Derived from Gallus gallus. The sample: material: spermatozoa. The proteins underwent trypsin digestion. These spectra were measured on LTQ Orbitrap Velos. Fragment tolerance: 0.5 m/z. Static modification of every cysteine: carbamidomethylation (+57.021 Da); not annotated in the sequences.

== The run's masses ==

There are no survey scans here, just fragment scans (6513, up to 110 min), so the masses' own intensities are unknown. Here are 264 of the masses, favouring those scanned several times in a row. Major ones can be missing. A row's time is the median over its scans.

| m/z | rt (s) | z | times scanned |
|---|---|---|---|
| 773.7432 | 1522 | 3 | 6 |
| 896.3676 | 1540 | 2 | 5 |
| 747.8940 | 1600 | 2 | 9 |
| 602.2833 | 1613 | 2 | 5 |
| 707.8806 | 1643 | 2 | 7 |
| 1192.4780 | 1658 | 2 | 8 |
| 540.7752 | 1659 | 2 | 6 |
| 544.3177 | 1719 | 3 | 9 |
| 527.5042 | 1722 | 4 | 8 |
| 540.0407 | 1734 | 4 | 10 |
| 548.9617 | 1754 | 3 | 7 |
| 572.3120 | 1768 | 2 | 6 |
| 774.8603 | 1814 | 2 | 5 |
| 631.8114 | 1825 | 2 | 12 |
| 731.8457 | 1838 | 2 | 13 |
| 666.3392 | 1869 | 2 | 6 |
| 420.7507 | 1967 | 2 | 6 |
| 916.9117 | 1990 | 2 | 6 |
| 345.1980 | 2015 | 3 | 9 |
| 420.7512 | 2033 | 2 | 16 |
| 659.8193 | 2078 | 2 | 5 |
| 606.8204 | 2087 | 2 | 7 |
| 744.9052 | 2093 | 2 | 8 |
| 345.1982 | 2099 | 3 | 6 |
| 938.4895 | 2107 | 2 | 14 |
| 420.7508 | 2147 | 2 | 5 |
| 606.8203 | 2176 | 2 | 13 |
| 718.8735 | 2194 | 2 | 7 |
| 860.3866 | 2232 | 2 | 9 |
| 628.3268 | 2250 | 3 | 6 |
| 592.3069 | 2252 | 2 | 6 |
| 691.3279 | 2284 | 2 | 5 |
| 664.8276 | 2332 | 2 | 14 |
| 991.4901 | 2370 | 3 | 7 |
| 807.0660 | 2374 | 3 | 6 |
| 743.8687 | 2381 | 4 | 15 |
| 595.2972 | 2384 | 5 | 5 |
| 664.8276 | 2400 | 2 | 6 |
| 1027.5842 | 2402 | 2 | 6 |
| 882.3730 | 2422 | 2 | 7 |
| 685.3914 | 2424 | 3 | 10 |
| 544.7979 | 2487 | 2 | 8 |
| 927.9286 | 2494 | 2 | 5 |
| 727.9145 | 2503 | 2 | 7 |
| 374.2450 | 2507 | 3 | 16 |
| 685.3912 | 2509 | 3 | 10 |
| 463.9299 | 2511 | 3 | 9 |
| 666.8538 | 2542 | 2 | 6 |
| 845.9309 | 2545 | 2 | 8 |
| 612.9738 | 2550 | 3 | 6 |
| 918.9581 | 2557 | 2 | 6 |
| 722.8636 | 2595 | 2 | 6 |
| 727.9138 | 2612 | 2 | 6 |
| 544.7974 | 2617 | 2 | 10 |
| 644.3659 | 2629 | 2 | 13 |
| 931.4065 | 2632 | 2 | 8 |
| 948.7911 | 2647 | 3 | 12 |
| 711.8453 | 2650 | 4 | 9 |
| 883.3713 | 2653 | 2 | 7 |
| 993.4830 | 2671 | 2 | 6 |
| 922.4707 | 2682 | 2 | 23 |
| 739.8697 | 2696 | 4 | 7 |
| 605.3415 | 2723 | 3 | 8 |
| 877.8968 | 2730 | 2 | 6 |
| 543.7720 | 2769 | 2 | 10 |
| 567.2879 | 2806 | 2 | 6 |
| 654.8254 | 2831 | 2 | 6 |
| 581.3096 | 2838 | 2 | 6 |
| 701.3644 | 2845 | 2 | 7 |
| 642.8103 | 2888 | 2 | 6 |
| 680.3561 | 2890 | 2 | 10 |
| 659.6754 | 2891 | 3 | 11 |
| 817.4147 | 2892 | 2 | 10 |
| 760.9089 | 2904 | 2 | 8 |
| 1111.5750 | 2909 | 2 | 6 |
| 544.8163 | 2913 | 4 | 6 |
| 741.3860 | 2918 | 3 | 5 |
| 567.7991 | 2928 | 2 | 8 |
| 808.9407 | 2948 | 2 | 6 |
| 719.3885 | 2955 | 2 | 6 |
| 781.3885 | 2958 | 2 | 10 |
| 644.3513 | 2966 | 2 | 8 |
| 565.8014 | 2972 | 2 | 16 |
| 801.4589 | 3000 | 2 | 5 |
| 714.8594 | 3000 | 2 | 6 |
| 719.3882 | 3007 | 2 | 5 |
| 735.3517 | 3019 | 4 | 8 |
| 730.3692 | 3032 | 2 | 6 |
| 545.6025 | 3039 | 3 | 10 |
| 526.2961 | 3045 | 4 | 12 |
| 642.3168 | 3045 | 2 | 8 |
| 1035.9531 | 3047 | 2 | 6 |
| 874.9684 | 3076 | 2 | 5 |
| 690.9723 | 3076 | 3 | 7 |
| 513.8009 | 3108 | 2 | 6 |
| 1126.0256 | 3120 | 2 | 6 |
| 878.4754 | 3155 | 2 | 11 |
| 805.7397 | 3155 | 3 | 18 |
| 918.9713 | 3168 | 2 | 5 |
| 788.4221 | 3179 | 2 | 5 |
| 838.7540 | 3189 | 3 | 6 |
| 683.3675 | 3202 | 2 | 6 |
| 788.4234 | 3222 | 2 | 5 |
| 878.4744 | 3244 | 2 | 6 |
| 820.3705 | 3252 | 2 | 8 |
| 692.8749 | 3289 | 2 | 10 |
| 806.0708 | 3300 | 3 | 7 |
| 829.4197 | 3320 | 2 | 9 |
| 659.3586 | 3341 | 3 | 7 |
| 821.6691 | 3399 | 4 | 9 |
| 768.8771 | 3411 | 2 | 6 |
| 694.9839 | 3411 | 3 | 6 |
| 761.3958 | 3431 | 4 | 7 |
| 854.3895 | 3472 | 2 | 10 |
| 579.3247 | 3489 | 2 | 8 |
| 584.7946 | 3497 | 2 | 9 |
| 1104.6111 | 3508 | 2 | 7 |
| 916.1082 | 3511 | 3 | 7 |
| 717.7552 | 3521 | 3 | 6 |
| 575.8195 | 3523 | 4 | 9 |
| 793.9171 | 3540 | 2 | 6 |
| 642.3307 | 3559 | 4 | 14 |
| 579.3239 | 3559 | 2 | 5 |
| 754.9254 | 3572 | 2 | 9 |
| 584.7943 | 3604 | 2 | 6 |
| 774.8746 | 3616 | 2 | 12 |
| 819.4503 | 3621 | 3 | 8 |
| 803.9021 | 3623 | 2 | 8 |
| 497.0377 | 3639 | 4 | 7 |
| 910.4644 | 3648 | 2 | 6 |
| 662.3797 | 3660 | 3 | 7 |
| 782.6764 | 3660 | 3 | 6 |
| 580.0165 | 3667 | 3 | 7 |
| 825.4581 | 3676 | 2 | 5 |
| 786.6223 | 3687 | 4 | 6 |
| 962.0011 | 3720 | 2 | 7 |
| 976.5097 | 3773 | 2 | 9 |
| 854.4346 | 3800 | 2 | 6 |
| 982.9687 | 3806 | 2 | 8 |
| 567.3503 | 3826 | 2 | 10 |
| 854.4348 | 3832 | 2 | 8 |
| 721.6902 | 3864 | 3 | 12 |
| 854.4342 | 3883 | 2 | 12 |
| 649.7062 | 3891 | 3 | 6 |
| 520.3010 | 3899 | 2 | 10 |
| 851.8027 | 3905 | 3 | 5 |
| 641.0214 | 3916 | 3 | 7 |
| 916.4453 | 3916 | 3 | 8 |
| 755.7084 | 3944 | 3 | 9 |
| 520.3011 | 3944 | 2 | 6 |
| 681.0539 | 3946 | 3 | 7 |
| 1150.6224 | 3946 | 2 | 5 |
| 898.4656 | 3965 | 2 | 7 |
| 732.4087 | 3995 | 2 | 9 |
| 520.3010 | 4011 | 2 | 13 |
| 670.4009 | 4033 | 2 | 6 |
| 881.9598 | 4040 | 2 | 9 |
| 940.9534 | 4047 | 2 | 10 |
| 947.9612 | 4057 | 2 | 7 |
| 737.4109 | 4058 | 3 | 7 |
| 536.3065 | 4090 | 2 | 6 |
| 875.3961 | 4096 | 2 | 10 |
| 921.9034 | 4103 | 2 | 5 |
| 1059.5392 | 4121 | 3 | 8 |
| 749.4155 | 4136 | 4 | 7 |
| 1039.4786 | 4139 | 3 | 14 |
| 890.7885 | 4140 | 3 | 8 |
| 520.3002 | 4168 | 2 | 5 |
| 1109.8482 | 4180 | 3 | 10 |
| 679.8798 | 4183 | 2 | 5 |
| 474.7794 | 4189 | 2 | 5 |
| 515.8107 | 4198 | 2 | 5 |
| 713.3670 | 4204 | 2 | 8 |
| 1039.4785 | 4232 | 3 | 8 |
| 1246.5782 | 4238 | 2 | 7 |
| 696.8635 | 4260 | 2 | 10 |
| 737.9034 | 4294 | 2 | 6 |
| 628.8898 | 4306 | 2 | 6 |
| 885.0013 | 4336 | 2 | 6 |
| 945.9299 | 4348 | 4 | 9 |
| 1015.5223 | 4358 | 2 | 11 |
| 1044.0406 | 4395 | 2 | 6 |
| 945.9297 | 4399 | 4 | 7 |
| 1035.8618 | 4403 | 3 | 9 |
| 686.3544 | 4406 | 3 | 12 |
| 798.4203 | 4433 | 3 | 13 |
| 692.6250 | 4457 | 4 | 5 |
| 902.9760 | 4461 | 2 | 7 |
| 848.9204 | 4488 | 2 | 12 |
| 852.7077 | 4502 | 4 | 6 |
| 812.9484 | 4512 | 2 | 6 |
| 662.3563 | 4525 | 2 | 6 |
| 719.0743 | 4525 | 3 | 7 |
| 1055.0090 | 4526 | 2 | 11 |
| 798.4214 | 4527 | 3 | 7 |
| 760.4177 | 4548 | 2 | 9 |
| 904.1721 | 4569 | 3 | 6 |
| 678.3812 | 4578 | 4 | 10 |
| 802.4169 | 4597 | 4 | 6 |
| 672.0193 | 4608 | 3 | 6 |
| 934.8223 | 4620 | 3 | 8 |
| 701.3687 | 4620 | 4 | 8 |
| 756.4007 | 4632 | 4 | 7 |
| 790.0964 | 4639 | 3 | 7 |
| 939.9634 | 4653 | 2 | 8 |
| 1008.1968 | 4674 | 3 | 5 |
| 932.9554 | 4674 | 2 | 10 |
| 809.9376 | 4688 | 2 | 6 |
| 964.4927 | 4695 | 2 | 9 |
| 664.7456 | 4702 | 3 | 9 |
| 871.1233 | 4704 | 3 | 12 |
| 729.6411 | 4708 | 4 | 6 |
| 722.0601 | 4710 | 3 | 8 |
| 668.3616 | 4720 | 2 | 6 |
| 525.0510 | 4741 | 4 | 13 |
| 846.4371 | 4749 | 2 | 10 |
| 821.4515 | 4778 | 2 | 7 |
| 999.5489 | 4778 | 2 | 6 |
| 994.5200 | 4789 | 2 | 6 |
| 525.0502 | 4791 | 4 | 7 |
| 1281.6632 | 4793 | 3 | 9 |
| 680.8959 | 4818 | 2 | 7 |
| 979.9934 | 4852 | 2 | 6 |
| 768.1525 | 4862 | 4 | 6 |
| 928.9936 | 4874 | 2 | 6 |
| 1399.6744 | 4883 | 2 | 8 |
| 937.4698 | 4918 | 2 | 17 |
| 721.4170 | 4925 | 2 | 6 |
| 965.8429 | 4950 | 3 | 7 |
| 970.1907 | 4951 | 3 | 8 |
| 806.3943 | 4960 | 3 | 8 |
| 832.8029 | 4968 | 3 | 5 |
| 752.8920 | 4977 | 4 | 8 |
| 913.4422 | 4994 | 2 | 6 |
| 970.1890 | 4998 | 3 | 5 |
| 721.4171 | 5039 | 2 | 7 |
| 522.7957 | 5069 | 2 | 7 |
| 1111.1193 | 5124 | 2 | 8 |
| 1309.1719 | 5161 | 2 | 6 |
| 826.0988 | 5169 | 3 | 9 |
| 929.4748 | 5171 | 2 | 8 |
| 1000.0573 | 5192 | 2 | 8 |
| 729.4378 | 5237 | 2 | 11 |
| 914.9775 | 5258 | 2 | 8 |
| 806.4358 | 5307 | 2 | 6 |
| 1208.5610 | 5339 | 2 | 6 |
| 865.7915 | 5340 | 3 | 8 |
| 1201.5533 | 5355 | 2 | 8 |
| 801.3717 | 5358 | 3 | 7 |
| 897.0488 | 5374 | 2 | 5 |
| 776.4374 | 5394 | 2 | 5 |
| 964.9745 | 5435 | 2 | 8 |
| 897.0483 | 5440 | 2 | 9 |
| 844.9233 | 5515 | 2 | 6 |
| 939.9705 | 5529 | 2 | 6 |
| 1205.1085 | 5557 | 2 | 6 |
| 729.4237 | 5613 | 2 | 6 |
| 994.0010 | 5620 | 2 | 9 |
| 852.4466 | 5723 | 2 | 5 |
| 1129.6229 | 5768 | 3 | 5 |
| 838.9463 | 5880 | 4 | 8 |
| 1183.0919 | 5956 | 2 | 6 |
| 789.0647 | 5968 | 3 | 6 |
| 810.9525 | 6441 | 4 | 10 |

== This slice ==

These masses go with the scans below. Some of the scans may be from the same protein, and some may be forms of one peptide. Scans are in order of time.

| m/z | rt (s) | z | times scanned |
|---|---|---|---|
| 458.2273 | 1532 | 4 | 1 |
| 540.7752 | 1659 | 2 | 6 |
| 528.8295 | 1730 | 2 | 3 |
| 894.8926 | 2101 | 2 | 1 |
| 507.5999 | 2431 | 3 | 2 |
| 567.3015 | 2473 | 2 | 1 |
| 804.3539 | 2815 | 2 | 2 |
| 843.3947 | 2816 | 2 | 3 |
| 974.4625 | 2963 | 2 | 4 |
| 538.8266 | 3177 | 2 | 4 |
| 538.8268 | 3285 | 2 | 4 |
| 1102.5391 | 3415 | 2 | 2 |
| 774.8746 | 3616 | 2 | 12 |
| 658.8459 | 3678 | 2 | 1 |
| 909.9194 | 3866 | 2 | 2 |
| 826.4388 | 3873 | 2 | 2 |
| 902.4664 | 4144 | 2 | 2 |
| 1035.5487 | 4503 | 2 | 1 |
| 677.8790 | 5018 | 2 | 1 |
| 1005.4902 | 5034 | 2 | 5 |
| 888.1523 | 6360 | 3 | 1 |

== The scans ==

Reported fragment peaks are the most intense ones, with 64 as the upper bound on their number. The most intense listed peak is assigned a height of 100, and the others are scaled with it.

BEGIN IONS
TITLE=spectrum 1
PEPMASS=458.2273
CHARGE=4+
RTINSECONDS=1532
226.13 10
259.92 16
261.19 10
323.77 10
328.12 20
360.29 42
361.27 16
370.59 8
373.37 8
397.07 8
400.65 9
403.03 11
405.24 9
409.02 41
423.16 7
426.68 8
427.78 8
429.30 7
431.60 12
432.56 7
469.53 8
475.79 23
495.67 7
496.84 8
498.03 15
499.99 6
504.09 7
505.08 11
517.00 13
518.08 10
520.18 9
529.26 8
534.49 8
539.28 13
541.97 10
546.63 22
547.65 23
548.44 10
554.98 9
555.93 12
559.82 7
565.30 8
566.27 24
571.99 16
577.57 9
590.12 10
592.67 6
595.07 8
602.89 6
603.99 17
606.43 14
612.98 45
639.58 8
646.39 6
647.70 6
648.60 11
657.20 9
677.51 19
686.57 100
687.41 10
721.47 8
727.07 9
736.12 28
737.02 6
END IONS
Peak identities: y2+ = 261.19 | y3+ = 360.29 | y5+ = 606.43 | y6+ = 721.47 | y11++ = 657.20 | b5++ = 259.92 | b6+ = 646.39 | b6++ = 323.77 | b7++ = 405.24 | b8++ = 469.53 | b9++ = 505.08 | b11++ = 612.98 | b11+++ = 409.02 | b12++ = 686.57 | b13++ = 736.12
Best candidate: HAHGDQYKATDFVVNK
How sure: 99%
From: Isocitrate dehydrogenase [NADP] (IDH2, A0A1D5P8I7)

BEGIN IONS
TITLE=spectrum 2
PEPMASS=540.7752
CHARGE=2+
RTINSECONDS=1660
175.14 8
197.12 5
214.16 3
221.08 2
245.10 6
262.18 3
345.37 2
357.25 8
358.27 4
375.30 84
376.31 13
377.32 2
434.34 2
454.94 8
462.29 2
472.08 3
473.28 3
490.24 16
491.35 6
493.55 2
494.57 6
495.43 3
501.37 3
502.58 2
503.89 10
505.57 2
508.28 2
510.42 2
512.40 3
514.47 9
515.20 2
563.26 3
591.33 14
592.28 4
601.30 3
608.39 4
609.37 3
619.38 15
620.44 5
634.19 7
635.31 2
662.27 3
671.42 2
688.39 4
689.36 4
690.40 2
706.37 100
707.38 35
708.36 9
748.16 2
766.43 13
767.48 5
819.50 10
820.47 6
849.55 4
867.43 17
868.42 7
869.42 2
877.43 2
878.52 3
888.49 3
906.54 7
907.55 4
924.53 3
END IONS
Peak identities: y1+ = 175.14 | y2+ = 262.18 | y3+ = 375.30 | y4+ = 490.24 | y5+ = 619.38 | y6+ = 766.43 | y7+ = 867.43 | b2+ = 214.16 | b4+ = 462.29 | b5+ = 591.33 | b6+ = 706.37 | b7+ = 819.50 | b8+ = 906.54 | y3-H2O+ = 357.25 | y5-H2O+ = 601.30 | y7-H2O+ = 849.55 | b2-NH3+ = 197.12 | b6-H2O+ = 688.39 | b6-NH3+ = 689.36 | b8-H2O+ = 888.49 | a8+ = 878.52 | y3+ M+1 = 376.31 | y4+ M+1 = 491.35 | b5+ M+1 = 592.28 | y5+ M+1 = 620.44 | b6-NH3+ M+1 = 690.40 | b6+ M+1 = 707.38 | y6+ M+1 = 767.48 | b7+ M+1 = 820.47 | y7+ M+1 = 868.42 | b8+ M+1 = 907.55
Best candidate: GRTFEDISR
How sure: 99%
From: Solute carrier family 2, facilitated glucose transporter member 3 (SLC2A3, P28568)

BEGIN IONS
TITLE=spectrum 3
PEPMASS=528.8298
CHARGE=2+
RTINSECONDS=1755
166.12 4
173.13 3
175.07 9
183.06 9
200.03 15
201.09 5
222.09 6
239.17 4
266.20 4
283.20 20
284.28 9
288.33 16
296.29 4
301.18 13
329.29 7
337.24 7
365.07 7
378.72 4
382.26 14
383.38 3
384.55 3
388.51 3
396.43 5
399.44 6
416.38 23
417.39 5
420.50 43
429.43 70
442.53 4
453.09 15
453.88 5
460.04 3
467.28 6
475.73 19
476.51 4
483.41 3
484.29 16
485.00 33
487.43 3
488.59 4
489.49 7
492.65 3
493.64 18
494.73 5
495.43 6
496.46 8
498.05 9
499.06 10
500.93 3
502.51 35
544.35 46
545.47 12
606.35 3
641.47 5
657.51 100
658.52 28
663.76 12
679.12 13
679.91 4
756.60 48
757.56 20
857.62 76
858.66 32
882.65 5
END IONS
Peak identities: y1+ = 175.07 | y2+ = 288.33 | y3+ = 416.38 | y4+ = 544.35 | y5+ = 657.51 | y5++ = 329.29 | y6+ = 756.60 | y7+ = 857.62 | y7++ = 429.43 | y8++ = 493.64 | b2+ = 200.03 | b3+ = 301.18 | b6+ = 641.47 | b8+ = 882.65 | y7-H2O++ = 420.50 | b2-NH3+ = 183.06 | b3-H2O+ = 283.20 | b4-H2O+ = 382.26 | b5-H2O+ = 495.43 | y3+ M+1 = 417.39 | y4+ M+1 = 545.47 | y5+ M+1 = 658.52 | y6+ M+1 = 757.56 | y7+ M+1 = 858.66
Best candidate: AQTVLQKLR
How sure: 99%
From: Solute carrier family 2, facilitated glucose transporter member 3 (SLC2A3, P28568)

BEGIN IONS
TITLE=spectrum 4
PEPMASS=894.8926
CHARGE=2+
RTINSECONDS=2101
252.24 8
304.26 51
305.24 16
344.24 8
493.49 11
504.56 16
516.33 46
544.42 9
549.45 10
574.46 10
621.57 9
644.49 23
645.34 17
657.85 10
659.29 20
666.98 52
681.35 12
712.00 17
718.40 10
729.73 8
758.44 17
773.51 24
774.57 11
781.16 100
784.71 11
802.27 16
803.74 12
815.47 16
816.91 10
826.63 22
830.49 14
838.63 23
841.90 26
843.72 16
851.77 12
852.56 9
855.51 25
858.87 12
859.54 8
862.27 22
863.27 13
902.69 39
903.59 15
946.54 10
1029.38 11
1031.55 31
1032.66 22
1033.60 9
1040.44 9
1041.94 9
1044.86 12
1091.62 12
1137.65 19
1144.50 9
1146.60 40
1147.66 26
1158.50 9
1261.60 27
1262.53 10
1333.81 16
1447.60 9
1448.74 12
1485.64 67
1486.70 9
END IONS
Peak identities: y2+ = 304.26 | y4+ = 516.33 | y5+ = 644.49 | y6+ = 773.51 | y7+ = 902.69 | y8+ = 1031.55 | y9+ = 1146.60 | y10+ = 1261.60 | y11++ = 666.98 | y12+ = 1447.60 | y13++ = 781.16 | y14++ = 838.63 | b7+ = 758.44 | b13+ = 1485.64 | y6+ M+1 = 774.57 | y7+ M+1 = 903.59 | y8+ M+1 = 1032.66 | y9+ M+1 = 1147.66 | y10+ M+1 = 1262.53 | b13+ M+1 = 1486.70
Best candidate: IDLDADDEEEKPDER
How sure: 99%
From: Sodium/glucose cotransporter 1 (SLC5A1, A0A8V1A144)

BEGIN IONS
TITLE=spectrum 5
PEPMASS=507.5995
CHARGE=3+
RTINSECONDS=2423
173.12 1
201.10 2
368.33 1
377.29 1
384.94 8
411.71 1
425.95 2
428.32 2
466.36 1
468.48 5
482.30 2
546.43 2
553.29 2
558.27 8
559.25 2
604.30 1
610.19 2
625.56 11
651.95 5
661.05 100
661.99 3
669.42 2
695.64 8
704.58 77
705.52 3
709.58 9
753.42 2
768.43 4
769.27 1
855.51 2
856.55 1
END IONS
Peak identities: y4+ = 558.27 | y6+ = 768.43 | y6++ = 384.94 | y7+ = 855.51 | y9++ = 546.43 | y11++ = 625.56 | y12++ = 661.05 | y13++ = 704.58 | b2+ = 201.10 | b8+ = 753.42 | b9++ = 425.95 | b10++ = 482.30 | y12-H2O++ = 651.95 | y13-H2O++ = 695.64 | y4+ M+1 = 559.25 | y6+ M+1 = 769.27 | y7+ M+1 = 856.55
Best candidate: ISAGTHVSPLGYYR
How sure: 99%
From: Radial spoke head component 4A (LOC107049033, A0A8V0YSE6)

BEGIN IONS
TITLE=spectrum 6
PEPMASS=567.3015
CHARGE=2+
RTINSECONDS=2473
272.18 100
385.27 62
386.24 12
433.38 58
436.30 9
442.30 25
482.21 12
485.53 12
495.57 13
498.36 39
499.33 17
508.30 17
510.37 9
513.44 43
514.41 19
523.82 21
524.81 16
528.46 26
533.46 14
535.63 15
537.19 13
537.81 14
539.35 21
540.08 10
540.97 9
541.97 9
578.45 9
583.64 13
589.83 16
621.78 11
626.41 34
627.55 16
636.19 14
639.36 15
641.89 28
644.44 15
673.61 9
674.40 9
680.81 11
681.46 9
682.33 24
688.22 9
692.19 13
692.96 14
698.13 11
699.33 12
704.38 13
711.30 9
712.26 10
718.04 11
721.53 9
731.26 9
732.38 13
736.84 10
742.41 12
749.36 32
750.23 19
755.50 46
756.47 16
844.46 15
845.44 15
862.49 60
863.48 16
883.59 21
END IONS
Peak identities: y2+ = 272.18 | y3+ = 385.27 | y4+ = 498.36 | y5+ = 626.41 | y6+ = 755.50 | y7+ = 883.59 | y7++ = 442.30 | b4+ = 508.30 | b5+ = 636.19 | b6+ = 749.36 | b7+ = 862.49 | b6-NH3+ = 732.38 | b7-H2O+ = 844.46 | y3+ M+1 = 386.24 | y4+ M+1 = 499.33 | y5+ M+1 = 627.55 | b6+ M+1 = 750.23 | y6+ M+1 = 756.47 | b7+ M+1 = 863.48
Best candidate: YSQEQLLPR
How sure: 99%
From: Glutaryl-CoA dehydrogenase, mitochondrial (GCDH, A0A8V0X9H4)

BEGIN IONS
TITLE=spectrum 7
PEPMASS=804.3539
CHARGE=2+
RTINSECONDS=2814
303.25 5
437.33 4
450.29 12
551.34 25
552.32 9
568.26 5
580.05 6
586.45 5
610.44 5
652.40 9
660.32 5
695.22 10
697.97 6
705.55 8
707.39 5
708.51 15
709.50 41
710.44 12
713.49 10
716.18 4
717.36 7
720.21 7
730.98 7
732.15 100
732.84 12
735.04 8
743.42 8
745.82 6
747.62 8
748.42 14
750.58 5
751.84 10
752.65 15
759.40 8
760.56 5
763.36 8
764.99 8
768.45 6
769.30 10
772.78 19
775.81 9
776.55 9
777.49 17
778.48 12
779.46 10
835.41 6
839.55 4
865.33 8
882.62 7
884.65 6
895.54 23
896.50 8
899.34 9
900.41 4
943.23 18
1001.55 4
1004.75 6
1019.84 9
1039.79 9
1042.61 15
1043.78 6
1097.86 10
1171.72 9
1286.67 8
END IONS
Peak identities: y2+ = 303.25 | y3+ = 450.29 | y4+ = 551.34 | y5+ = 652.40 | y6+ = 709.50 | y8+ = 895.54 | y9+ = 1042.61 | y10+ = 1171.72 | y10++ = 586.45 | y11+ = 1286.67 | y12++ = 717.36 | b4+ = 437.33 | b8+ = 899.34 | y12-H2O++ = 708.51 | b6-H2O+ = 695.22 | y4+ M+1 = 552.32 | y6+ M+1 = 710.44 | y8+ M+1 = 896.50 | b8+ M+1 = 900.41 | y9+ M+1 = 1043.78
Best candidate: SSFDEM[+15.9949]VSGTTFQR
How sure: 99%
From: 2-oxoglutarate dehydrogenase-like, mitochondrial (OGDHL, A0A8V0YAD5)

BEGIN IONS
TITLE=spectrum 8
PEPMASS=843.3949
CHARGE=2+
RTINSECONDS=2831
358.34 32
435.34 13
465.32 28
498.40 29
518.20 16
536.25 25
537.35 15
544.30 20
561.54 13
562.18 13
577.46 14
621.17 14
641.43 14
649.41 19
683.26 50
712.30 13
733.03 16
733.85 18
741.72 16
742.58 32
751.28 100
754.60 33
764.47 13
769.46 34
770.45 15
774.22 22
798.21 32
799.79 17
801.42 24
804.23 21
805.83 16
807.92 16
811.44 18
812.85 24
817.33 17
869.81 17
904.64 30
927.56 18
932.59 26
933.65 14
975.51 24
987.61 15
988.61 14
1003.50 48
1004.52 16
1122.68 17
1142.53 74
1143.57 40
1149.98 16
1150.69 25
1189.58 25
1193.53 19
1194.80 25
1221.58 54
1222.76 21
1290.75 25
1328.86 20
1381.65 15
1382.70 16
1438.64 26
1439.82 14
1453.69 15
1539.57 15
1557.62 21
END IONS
Peak identities: y4+ = 465.32 | y5+ = 536.25 | y6+ = 683.26 | y7+ = 754.60 | y11+ = 1142.53 | y12+ = 1328.86 | b3+ = 358.34 | b4+ = 544.30 | b5+ = 641.43 | b7+ = 769.46 | b8+ = 932.59 | b9+ = 1003.50 | b10+ = 1150.69 | b11+ = 1221.58 | b12+ = 1381.65 | b13+ = 1438.64 | b14+ = 1539.57 | y5-H2O+ = 518.20 | b7-H2O+ = 751.28 | b7+ M+1 = 770.45 | b8+ M+1 = 933.65 | b9+ M+1 = 1004.52 | y11+ M+1 = 1143.57 | b11+ M+1 = 1222.76 | b12+ M+1 = 1382.70 | b13+ M+1 = 1439.82
Best candidate: SNRWPGAYAFACGTK
How sure: 99%
From: Radial spoke head component 4A (LOC107049033, A0A8V0YSE6)

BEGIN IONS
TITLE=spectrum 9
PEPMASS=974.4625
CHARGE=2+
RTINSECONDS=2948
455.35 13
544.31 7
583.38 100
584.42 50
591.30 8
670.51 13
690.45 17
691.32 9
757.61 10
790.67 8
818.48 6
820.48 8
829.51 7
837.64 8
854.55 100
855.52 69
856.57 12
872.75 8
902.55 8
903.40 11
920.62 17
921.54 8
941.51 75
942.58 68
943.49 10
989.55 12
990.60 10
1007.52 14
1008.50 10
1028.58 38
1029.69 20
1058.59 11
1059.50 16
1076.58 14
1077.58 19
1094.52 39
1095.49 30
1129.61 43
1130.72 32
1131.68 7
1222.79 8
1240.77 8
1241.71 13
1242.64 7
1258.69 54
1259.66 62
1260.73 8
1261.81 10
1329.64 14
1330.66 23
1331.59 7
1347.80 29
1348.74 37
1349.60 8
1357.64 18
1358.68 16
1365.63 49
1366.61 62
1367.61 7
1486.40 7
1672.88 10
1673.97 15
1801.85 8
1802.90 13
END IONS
Peak identities: y5+ = 583.38 | y6+ = 670.51 | y7+ = 757.61 | y8+ = 854.55 | y9+ = 941.51 | y10+ = 1028.58 | y11+ = 1129.61 | y12+ = 1258.69 | y13+ = 1357.64 | y16++ = 872.75 | b5+ = 591.30 | b6+ = 690.45 | b8+ = 920.62 | b9+ = 1007.52 | b10+ = 1094.52 | b13+ = 1365.63 | b16+ = 1672.88 | b17+ = 1801.85 | y12-NH3+ = 1241.71 | b8-H2O+ = 902.55 | b8-NH3+ = 903.40 | b9-H2O+ = 989.55 | b10-H2O+ = 1076.58 | b10-NH3+ = 1077.58 | y5+ M+1 = 584.42 | b6+ M+1 = 691.32 | y8+ M+1 = 855.52 | b8+ M+1 = 921.54 | b9-H2O+ M+1 = 990.60 | b9+ M+1 = 1008.50 | y10+ M+1 = 1029.69 | b10+ M+1 = 1095.49 | y11+ M+1 = 1130.72 | y12-NH3+ M+1 = 1242.64 | y13+ M+1 = 1358.68
Best candidate: GFEEQVETSSPSSPPIEK
How sure: 99%
From: Solute carrier family 2, facilitated glucose transporter member 3 (SLC2A3, P28568)

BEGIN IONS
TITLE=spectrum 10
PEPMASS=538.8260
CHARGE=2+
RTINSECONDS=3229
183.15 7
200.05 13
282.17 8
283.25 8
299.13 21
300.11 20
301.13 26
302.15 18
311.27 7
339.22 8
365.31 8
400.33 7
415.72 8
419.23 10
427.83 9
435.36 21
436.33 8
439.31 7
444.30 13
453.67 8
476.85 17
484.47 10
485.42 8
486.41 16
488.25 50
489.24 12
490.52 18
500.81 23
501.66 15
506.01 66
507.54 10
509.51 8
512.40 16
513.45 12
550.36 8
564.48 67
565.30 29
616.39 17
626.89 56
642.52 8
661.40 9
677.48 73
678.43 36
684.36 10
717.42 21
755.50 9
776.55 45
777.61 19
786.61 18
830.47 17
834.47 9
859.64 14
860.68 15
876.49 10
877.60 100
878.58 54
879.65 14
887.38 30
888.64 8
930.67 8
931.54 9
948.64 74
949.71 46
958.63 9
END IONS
Peak identities: y3+ = 435.36 | y4+ = 564.48 | y5+ = 677.48 | y6+ = 776.55 | y7+ = 877.60 | y7++ = 439.31 | y8+ = 948.64 | b3+ = 301.13 | b4+ = 400.33 | b6+ = 642.52 | b7+ = 755.50 | y8-H2O+ = 930.67 | b2-NH3+ = 183.15 | b3-H2O+ = 283.25 | y3+ M+1 = 436.33 | y4+ M+1 = 565.30 | y5+ M+1 = 678.43 | y6+ M+1 = 777.61 | y7+ M+1 = 878.58 | y8+ M+1 = 949.71
Best candidate: KATVLELFR
How sure: 99%
From: Solute carrier family 2, facilitated glucose transporter member 3 (SLC2A3, P28568)

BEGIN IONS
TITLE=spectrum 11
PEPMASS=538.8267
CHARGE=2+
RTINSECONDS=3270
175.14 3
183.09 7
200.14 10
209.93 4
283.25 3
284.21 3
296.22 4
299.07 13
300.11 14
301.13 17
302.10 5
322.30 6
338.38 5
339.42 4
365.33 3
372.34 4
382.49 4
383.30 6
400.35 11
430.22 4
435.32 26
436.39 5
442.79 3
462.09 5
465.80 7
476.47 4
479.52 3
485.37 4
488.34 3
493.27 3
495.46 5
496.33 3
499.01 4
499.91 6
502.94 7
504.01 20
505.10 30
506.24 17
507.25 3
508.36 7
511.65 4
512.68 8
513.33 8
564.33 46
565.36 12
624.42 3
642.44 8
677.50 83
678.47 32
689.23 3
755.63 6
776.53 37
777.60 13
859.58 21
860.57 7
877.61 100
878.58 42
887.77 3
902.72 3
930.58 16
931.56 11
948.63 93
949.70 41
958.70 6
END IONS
Same precursor as scan 10. The peaks in common include scan 10's b6+, b7+, y3+, y4+, y5+, y6+, y7+ and y8+.
Peak identities: y1+ = 175.14 | y2+ = 322.30 | y3+ = 435.32 | y4+ = 564.33 | y5+ = 677.50 | y6+ = 776.53 | y7+ = 877.61 | y8+ = 948.63 | b2+ = 200.14 | b3+ = 301.13 | b4+ = 400.35 | b5+ = 513.33 | b6+ = 642.44 | b7+ = 755.63 | b8+ = 902.72 | y7-H2O+ = 859.58 | y8-H2O+ = 930.58 | b2-NH3+ = 183.09 | b3-H2O+ = 283.25 | b3-NH3+ = 284.21 | b4-NH3+ = 383.30 | b5-H2O+ = 495.46 | b6-H2O+ = 624.42 | a4+ = 372.34 | a5+ = 485.37 | y3+ M+1 = 436.39 | y4+ M+1 = 565.36 | y5+ M+1 = 678.47 | y6+ M+1 = 777.60 | y7+ M+1 = 878.58 | y8+ M+1 = 949.70
Best candidate: KATVLELFR
How sure: 99%
From: Solute carrier family 2, facilitated glucose transporter member 3 (SLC2A3, P28568)

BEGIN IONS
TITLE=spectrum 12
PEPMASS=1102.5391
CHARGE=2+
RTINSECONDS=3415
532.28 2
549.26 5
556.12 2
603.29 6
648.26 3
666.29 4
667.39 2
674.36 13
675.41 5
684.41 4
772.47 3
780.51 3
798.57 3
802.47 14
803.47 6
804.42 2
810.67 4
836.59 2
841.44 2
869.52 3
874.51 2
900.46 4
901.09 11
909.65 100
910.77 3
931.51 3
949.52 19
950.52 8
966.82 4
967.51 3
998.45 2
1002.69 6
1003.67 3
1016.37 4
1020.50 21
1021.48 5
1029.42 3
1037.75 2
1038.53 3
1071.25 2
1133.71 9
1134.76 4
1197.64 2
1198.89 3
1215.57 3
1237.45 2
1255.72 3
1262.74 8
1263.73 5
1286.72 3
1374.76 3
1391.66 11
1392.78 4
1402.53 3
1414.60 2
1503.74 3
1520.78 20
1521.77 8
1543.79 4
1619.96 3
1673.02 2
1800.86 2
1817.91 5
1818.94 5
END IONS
Peak identities: y4+ = 532.28 | y5+ = 603.29 | y6+ = 674.36 | y7+ = 802.47 | y8+ = 949.52 | y9+ = 1020.50 | y10+ = 1133.71 | y11+ = 1262.74 | y12+ = 1391.66 | y13+ = 1520.78 | y14+ = 1619.96 | y16+ = 1817.91 | y16++ = 909.65 | b7+ = 684.41 | b12+ = 1255.72 | b13+ = 1402.53 | b17+ = 1800.86 | y8-H2O+ = 931.51 | y13-NH3+ = 1503.74 | b7-H2O+ = 666.29 | b7-H2O+ M+1 = 667.39 | y6+ M+1 = 675.41 | y7+ M+1 = 803.47 | y8+ M+1 = 950.52 | y9+ M+1 = 1021.48 | y10+ M+1 = 1134.76 | y11+ M+1 = 1263.73 | y12+ M+1 = 1392.78 | y13+ M+1 = 1521.77 | y16+ M+1 = 1818.94
Best candidate: EAADPTVEEELAFKAAQEQK
How sure: 99%
From: Radial spoke head component 4A (LOC107049033, A0A8V0YSE6)

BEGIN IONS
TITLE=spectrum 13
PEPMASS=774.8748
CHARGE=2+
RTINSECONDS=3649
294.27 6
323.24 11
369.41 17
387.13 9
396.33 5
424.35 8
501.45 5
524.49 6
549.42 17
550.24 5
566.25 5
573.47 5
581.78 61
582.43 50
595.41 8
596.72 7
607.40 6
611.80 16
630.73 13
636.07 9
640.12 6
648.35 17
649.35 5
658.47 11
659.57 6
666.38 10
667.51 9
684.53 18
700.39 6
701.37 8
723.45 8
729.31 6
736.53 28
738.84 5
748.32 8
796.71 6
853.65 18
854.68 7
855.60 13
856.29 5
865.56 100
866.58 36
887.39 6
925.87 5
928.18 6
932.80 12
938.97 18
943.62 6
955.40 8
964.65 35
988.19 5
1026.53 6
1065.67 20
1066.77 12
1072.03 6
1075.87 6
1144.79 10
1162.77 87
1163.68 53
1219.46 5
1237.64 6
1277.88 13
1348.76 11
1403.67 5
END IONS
Compared with scan 12, the neutral mass is about 655.33 Da lighter. Recurring here: that scan's b7+. Moved by the same mass: scan 12's y8+ to 294.27 (y2+ here), y11+ to 607.40 (y5+ here), y12+ to 736.53 (y6+ here), y13+ to 865.56 (y7+ here), y14+ to 964.65 (y8+ here).
Peak identities: y2+ = 294.27 | y5+ = 607.40 | y6+ = 736.53 | y7+ = 865.56 | y8+ = 964.65 | y9+ = 1065.67 | y10+ = 1162.77 | y10++ = 581.78 | y11+ = 1277.88 | y12+ = 1348.76 | b4+ = 387.13 | b7+ = 684.53 | y7-H2O++ = 424.35 | y10-H2O+ = 1144.79 | b4-H2O+ = 369.41 | b7-H2O+ = 666.38 | b12-H2O+ = 1237.64 | y7+ M+1 = 866.58 | y9+ M+1 = 1066.77 | y10+ M+1 = 1163.68
Best candidate: EAADPTVEEELAFK
How sure: 99%
From: Radial spoke head component 4A (LOC107049033, A0A8V0YSE6)

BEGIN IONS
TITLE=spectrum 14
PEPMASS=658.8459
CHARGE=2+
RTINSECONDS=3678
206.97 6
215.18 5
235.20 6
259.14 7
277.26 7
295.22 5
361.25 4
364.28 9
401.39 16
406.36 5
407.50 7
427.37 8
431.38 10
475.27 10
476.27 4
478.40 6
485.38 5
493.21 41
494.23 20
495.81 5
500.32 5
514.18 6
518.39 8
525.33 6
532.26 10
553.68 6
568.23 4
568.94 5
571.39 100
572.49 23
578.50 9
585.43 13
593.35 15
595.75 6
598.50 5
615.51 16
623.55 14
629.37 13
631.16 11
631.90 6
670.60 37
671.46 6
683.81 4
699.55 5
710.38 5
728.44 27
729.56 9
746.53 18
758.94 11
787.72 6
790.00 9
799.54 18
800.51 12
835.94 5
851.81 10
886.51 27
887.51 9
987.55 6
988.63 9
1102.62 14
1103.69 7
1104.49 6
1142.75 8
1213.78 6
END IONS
Peak identities: y2+ = 361.25 | y4+ = 571.39 | y5+ = 670.60 | y6+ = 799.54 | y7+ = 886.51 | y8+ = 987.55 | y9+ = 1102.62 | b2+ = 215.18 | b4+ = 431.38 | b5+ = 518.39 | b7+ = 746.53 | b10+ = 1142.75 | b5-H2O+ = 500.32 | b6-H2O+ = 629.37 | b7-H2O+ = 728.44 | y4+ M+1 = 572.49 | y5+ M+1 = 671.46 | b7-H2O+ M+1 = 729.56 | y7+ M+1 = 887.51 | y9+ M+1 = 1103.69
Best candidate: LTDTSEVPLWR
How sure: 99%
From: Sodium/glucose cotransporter 1 (SLC5A1, A0A8V1A144)

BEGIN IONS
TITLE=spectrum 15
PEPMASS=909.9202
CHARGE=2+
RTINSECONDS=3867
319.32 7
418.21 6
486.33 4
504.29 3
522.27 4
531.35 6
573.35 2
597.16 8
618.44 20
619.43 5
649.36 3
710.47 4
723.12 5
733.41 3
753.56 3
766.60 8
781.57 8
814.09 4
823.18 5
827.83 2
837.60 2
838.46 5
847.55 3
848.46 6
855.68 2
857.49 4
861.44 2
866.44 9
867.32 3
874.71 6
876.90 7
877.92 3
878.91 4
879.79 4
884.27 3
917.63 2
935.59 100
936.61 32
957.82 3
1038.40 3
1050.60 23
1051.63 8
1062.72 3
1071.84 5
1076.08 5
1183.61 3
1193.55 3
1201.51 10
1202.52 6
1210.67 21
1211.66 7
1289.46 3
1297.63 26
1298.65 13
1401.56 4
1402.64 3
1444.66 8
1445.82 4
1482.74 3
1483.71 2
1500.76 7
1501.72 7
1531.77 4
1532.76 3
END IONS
Peak identities: y3+ = 319.32 | y4+ = 418.21 | y5+ = 531.35 | y6+ = 618.44 | y7+ = 781.57 | y8+ = 838.46 | y9+ = 935.59 | y10+ = 1050.60 | y11+ = 1210.67 | y12+ = 1297.63 | y12++ = 649.36 | y13+ = 1444.66 | y14+ = 1531.77 | y14++ = 766.60 | b5+ = 522.27 | b8+ = 884.27 | b10+ = 1038.40 | b11+ = 1201.51 | b13+ = 1401.56 | b14+ = 1500.76 | y9-H2O+ = 917.63 | y11-NH3+ = 1193.55 | b5-H2O+ = 504.29 | b11-H2O+ = 1183.61 | b14-H2O+ = 1482.74 | b8-H2O+ or y16++ = 866.44 | y6+ M+1 = 619.43 | y9+ M+1 = 936.61 | y10+ M+1 = 1051.63 | b11+ M+1 = 1202.52 | y11+ M+1 = 1211.66 | y12+ M+1 = 1298.65 | b13+ M+1 = 1402.64 | y13+ M+1 = 1445.82 | b14-H2O+ M+1 = 1483.71 | b14+ M+1 = 1501.72 | y14+ M+1 = 1532.76
Best candidate: SSLSFSCDPGYSLVGSR
How sure: 99%
From: Beta-2-glycoprotein 1 (APOH, A0A8V1AKW2)

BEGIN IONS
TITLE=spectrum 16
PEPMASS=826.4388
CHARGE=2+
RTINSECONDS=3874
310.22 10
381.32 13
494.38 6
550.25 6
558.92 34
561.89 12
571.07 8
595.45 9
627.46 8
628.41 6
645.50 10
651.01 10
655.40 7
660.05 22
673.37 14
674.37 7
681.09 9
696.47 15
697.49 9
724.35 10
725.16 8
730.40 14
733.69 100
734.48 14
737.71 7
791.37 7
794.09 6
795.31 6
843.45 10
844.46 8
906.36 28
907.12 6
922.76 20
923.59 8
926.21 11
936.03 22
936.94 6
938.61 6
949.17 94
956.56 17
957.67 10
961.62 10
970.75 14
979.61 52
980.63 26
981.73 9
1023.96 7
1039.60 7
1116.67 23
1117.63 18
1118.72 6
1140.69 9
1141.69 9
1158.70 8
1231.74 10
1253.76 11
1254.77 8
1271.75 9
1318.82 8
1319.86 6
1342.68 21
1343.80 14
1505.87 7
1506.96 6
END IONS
Peak identities: y2+ = 310.22 | y3+ = 381.32 | y4+ = 494.38 | y5+ = 595.45 | y6+ = 696.47 | y8+ = 922.76 | y9+ = 979.61 | y10+ = 1116.67 | y10++ = 558.92 | y11+ = 1231.74 | y12+ = 1318.82 | y12++ = 660.05 | y13++ = 733.69 | b6+ = 673.37 | b7+ = 730.40 | b8+ = 843.45 | b9+ = 956.56 | b11+ = 1158.70 | b12+ = 1271.75 | b13+ = 1342.68 | b14+ = 1505.87 | y9-H2O+ = 961.62 | b6-H2O+ = 655.40 | b9-H2O+ = 938.61 | b10-H2O+ = 1039.60 | b11-H2O+ = 1140.69 | b12-H2O+ = 1253.76 | b6+ M+1 = 674.37 | y6+ M+1 = 697.49 | y8+ M+1 = 923.59 | b9+ M+1 = 957.67 | y9+ M+1 = 980.63 | y10+ M+1 = 1117.63 | b12-H2O+ M+1 = 1254.77 | y12+ M+1 = 1319.86 | b13+ M+1 = 1343.80 | b14+ M+1 = 1506.96
Best candidate: SVFSDHGLLTTIAYK
How sure: 99%
From: glycerol kinase (GK2, A0A8V0X4V1)

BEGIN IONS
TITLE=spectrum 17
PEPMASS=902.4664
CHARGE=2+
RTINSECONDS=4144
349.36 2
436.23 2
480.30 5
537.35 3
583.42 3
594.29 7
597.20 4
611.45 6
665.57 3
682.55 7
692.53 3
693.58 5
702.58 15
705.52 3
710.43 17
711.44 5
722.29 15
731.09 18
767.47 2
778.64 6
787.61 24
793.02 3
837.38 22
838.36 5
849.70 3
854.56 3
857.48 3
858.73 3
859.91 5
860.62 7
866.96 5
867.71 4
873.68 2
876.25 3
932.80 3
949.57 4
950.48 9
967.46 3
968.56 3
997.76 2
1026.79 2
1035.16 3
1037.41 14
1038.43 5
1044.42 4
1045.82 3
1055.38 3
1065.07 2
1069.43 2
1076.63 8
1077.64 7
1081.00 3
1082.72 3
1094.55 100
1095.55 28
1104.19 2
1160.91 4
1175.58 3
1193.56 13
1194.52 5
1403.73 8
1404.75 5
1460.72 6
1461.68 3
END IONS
Peak identities: y4+ = 436.23 | y5+ = 537.35 | y6+ = 594.29 | y7+ = 722.29 | y8+ = 837.38 | y9+ = 950.48 | y10+ = 1037.41 | y11+ = 1094.55 | y12+ = 1193.56 | y14+ = 1403.73 | y14++ = 702.58 | y15+ = 1460.72 | y15++ = 731.09 | y16++ = 787.61 | b6+ = 611.45 | b7+ = 710.43 | b8+ = 767.47 | b9+ = 854.56 | b10+ = 967.46 | b11+ = 1082.72 | y11-H2O+ = 1076.63 | y12-H2O+ = 1175.58 | b5-H2O+ = 480.30 | b7-H2O+ = 692.53 | b10-H2O+ = 949.57 | a6+ = 583.42 | b7+ M+1 = 711.44 | y8+ M+1 = 838.36 | y10+ M+1 = 1038.43 | y11-H2O+ M+1 = 1077.64 | y11+ M+1 = 1095.55 | y12+ M+1 = 1194.52 | y14+ M+1 = 1404.75 | y15+ M+1 = 1461.68
Best candidate: MVLGPLVGSIDQGTSSSR
How sure: 99%
From: glycerol kinase (GK2, A0A8V0X4V1)

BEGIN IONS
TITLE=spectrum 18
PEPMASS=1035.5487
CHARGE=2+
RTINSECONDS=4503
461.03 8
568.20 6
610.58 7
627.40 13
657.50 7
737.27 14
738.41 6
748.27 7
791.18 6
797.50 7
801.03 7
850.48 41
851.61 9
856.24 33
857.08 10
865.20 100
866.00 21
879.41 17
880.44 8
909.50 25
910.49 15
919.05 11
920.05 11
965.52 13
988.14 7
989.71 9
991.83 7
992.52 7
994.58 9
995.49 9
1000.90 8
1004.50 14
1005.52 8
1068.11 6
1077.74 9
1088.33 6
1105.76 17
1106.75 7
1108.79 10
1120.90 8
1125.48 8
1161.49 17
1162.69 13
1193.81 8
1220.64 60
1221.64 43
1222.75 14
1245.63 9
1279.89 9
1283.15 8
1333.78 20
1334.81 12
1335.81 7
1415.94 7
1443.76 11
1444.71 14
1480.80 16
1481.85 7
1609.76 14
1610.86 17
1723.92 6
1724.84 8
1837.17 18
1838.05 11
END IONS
Peak identities: y6+ = 737.27 | y7+ = 850.48 | y8+ = 965.52 | y10+ = 1161.49 | y13+ = 1443.76 | y15++ = 865.20 | b5+ = 627.40 | b8+ = 909.50 | b10+ = 1105.76 | b11+ = 1220.64 | b12+ = 1333.78 | b13+ = 1480.80 | b14+ = 1609.76 | b15+ = 1723.92 | b16++ = 919.05 | y15-H2O++ = 856.24 | y6+ M+1 = 738.41 | y7+ M+1 = 851.61 | b8+ M+1 = 910.49 | b10+ M+1 = 1106.75 | b11+ M+1 = 1221.64 | b12+ M+1 = 1334.81 | b13+ M+1 = 1481.85 | b14+ M+1 = 1610.86 | b15+ M+1 = 1724.84
Best candidate: ILDERPANPVDIFENISK
How sure: 99%
From: Radial spoke head component 4A (LOC107049033, A0A8V0YSE6)

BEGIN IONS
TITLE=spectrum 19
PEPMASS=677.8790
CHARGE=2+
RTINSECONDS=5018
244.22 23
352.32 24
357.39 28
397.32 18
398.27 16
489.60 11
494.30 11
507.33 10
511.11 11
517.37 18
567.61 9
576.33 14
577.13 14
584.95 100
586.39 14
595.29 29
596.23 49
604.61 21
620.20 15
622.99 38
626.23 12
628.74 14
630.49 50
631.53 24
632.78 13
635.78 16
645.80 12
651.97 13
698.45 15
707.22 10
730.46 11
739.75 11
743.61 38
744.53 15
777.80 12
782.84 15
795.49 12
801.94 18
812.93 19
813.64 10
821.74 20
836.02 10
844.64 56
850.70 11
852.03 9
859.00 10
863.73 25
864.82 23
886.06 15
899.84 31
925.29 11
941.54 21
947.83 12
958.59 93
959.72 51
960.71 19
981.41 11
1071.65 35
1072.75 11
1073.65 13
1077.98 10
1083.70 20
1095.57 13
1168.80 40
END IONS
Peak identities: y2+ = 244.22 | y3+ = 357.39 | y4+ = 517.37 | y5+ = 630.49 | y6+ = 743.61 | y7+ = 844.64 | y8+ = 958.59 | y9+ = 1071.65 | y10+ = 1168.80 | y10++ = 584.95 | b3+ = 397.32 | b4-NH3+ = 494.30 | a9+ = 1083.70 | y5+ M+1 = 631.53 | y6+ M+1 = 744.53 | y8+ M+1 = 959.72 | y9+ M+1 = 1072.75
Best candidate: WPLNTLLCLPK
How sure: 99%
From: Beta-2-glycoprotein 1 (APOH, A0A8V1AKW2)

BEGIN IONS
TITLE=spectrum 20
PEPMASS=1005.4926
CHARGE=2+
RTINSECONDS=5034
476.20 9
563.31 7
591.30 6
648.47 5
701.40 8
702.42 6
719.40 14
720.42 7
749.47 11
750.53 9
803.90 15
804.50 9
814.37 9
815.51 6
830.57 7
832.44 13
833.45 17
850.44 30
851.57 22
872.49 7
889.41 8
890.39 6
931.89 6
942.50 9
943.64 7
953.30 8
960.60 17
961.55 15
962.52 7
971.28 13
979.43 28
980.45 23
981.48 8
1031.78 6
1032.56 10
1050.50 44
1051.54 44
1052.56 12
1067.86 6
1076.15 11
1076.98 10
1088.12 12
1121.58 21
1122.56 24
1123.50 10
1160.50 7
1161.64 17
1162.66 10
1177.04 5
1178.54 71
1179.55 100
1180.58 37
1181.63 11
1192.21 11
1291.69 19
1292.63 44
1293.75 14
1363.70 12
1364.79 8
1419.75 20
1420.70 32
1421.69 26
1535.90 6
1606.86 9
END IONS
Peak identities: y4+ = 476.20 | y6+ = 749.47 | y7+ = 850.44 | y8+ = 979.43 | y9+ = 1050.50 | y10+ = 1121.58 | y11+ = 1178.54 | y12+ = 1291.69 | y14+ = 1419.75 | b5+ = 591.30 | b6+ = 648.47 | b7+ = 719.40 | b8+ = 832.44 | b9+ = 889.41 | b10+ = 960.60 | b14+ = 1421.69 | y7-NH3+ = 833.45 | y9-H2O+ = 1032.56 | y11-NH3+ = 1161.64 | b7-H2O+ = 701.40 | b8-H2O+ = 814.37 | b9-NH3+ = 872.49 | b10-H2O+ = 942.50 | a5+ = 563.31 | a8+ = 804.50 | b7+ M+1 = 720.42 | b8-H2O+ M+1 = 815.51 | y11-NH3+ M+1 = 1162.66
Best candidate: YGIAWGALGAAETCLETAR
How sure: 99%
From: Glutaryl-CoA dehydrogenase, mitochondrial (GCDH, A0A8V0X9H4)

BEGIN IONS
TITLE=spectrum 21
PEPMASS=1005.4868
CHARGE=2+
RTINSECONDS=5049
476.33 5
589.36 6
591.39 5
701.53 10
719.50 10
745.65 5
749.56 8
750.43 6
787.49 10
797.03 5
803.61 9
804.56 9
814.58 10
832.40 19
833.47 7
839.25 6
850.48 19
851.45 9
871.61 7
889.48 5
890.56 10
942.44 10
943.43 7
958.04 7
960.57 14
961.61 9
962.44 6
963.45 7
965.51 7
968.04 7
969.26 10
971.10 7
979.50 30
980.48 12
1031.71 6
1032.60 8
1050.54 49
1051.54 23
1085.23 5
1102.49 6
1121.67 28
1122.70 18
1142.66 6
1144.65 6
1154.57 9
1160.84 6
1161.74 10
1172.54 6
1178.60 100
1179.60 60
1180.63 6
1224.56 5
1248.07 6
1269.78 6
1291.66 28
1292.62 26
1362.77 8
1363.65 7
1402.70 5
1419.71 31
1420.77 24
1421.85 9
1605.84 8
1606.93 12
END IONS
The same precursor as scan 20 and at about the same time. The peaks in common include that scan's y6+, y7+, y8+, y9+, y10+, y11+, y12+ and y14+.
Peak identities: y4+ = 476.33 | y5+ = 589.36 | y6+ = 749.56 | y7+ = 850.48 | y8+ = 979.50 | y9+ = 1050.54 | y10+ = 1121.67 | y11+ = 1178.60 | y12+ = 1291.66 | y13+ = 1362.77 | y14+ = 1419.71 | y15+ = 1605.84 | y15++ = 803.61 | b5+ = 591.39 | b7+ = 719.50 | b9+ = 889.48 | b10+ = 960.57 | b11+ = 1031.71 | y9-H2O+ = 1032.60 | y14-NH3+ = 1402.70 | b8-H2O+ = 814.58 | b9-H2O+ = 871.61 | b10-H2O+ = 942.44 | b12-H2O+ = 1142.66 | a8+ = 804.56 | y14-H2O++ or b7-H2O+ = 701.53 | b8+ or y7-H2O+ = 832.40 | y7+ M+1 = 851.45 | b10-H2O+ M+1 = 943.43 | b10+ M+1 = 961.61 | y8+ M+1 = 980.48 | y9+ M+1 = 1051.54 | y10+ M+1 = 1122.70 | y11+ M+1 = 1179.60 | y12+ M+1 = 1292.62 | y13+ M+1 = 1363.65 | y14+ M+1 = 1420.77
Best candidate: YGIAWGALGAAETCLETAR
How sure: 99%
From: Glutaryl-CoA dehydrogenase, mitochondrial (GCDH, A0A8V0X9H4)

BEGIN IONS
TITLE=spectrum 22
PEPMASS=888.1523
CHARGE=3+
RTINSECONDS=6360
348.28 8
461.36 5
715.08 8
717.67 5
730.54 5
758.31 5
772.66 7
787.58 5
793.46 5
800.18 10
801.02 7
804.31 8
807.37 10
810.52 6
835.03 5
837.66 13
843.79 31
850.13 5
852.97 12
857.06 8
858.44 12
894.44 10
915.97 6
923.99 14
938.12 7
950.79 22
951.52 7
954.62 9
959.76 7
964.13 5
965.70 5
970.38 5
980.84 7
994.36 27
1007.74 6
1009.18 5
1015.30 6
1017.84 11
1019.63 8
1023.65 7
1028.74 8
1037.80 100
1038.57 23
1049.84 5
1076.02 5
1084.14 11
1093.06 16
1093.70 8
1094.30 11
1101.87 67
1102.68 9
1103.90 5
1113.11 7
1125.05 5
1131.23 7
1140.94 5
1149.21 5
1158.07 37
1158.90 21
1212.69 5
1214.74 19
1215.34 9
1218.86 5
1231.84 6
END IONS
Peak identities: y12++ = 715.08 | y14++ = 800.18 | y15++ = 843.79 | y16++ = 894.44 | y17++ = 950.79 | y18++ = 994.36 | y19++ = 1037.80 | y20++ = 1101.87 | y21++ = 1158.07 | y22++ = 1214.74 | b3+ = 348.28 | b4+ = 461.36 | b8-H2O+ = 858.44
Best candidate: AYLLQSSLTSGLNLYDHLVNVLTK
How sure: 99%
From: Radial spoke head component 4A (LOC107049033, A0A8V0YSE6)

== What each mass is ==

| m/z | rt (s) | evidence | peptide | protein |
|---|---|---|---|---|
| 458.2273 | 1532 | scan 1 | HAHGDQYKATDFVVNK | IDH2 |
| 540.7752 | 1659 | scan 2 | GRTFEDISR | SLC2A3 |
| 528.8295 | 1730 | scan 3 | AQTVLQKLR | SLC2A3 |
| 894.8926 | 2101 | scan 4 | IDLDADDEEEKPDER | SLC5A1 |
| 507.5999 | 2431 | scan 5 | ISAGTHVSPLGYYR | Radial spoke head component 4A (A0A8V0YSE6) |
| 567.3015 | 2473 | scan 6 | YSQEQLLPR | GCDH |
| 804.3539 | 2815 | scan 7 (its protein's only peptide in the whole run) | SSFDEM[+15.9949]VSGTTFQR | OGDHL (rests on one peptide) |
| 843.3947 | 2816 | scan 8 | SNRWPGAYAFACGTK | Radial spoke head component 4A (A0A8V0YSE6) |
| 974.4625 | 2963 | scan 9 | GFEEQVETSSPSSPPIEK | SLC2A3 |
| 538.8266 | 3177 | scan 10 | KATVLELFR | SLC2A3 |
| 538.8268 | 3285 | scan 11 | KATVLELFR | SLC2A3 |
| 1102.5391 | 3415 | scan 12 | EAADPTVEEELAFKAAQEQK | Radial spoke head component 4A (A0A8V0YSE6) |
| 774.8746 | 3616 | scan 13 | EAADPTVEEELAFK | Radial spoke head component 4A (A0A8V0YSE6) |
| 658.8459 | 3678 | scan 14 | LTDTSEVPLWR | SLC5A1 |
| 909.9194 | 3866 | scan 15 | SSLSFSCDPGYSLVGSR | APOH |
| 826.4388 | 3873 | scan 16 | SVFSDHGLLTTIAYK | GK2 |
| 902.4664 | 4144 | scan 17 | MVLGPLVGSIDQGTSSSR | GK2 |
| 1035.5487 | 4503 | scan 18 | ILDERPANPVDIFENISK | Radial spoke head component 4A (A0A8V0YSE6) |
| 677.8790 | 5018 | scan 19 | WPLNTLLCLPK | APOH |
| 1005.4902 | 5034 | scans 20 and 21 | YGIAWGALGAAETCLETAR | GCDH |
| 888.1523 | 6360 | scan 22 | AYLLQSSLTSGLNLYDHLVNVLTK | Radial spoke head component 4A (A0A8V0YSE6) |

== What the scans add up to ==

- Scans 2, 3, 9, 10 and 11: 4 peptides of Solute carrier family 2, facilitated glucose transporter member 3 (SLC2A3, P28568). These scans cover residues 223-231, 255-263 and 454-480 of its 496 residues.
- Scans 4 and 14: 2 peptides of Sodium/glucose cotransporter 1 (SLC5A1, A0A8V1A144). These scans cover residues 595-609 and 654-664 of its 686 residues.
- Scans 5, 8, 12, 13, 18 and 22: 6 peptides of Radial spoke head component 4A (LOC107049033, A0A8V0YSE6). These scans cover residues 149-190, 426-439, 563-577 and 614-633 of its 660 residues.
- Scans 6, 20 and 21: 2 peptides of Glutaryl-CoA dehydrogenase, mitochondrial (GCDH, A0A8V0X9H4). These scans cover residues 56-64 and 278-296 of its 517 residues.
- Scans 15 and 19: 2 peptides of Beta-2-glycoprotein 1 (APOH, A0A8V1AKW2). These scans cover residues 96-106 and 128-144 of its 411 residues.
- Scans 16 and 17: 2 peptides of glycerol kinase (GK2, A0A8V0X4V1). These scans cover residues 7-24 and 294-308 of its 564 residues.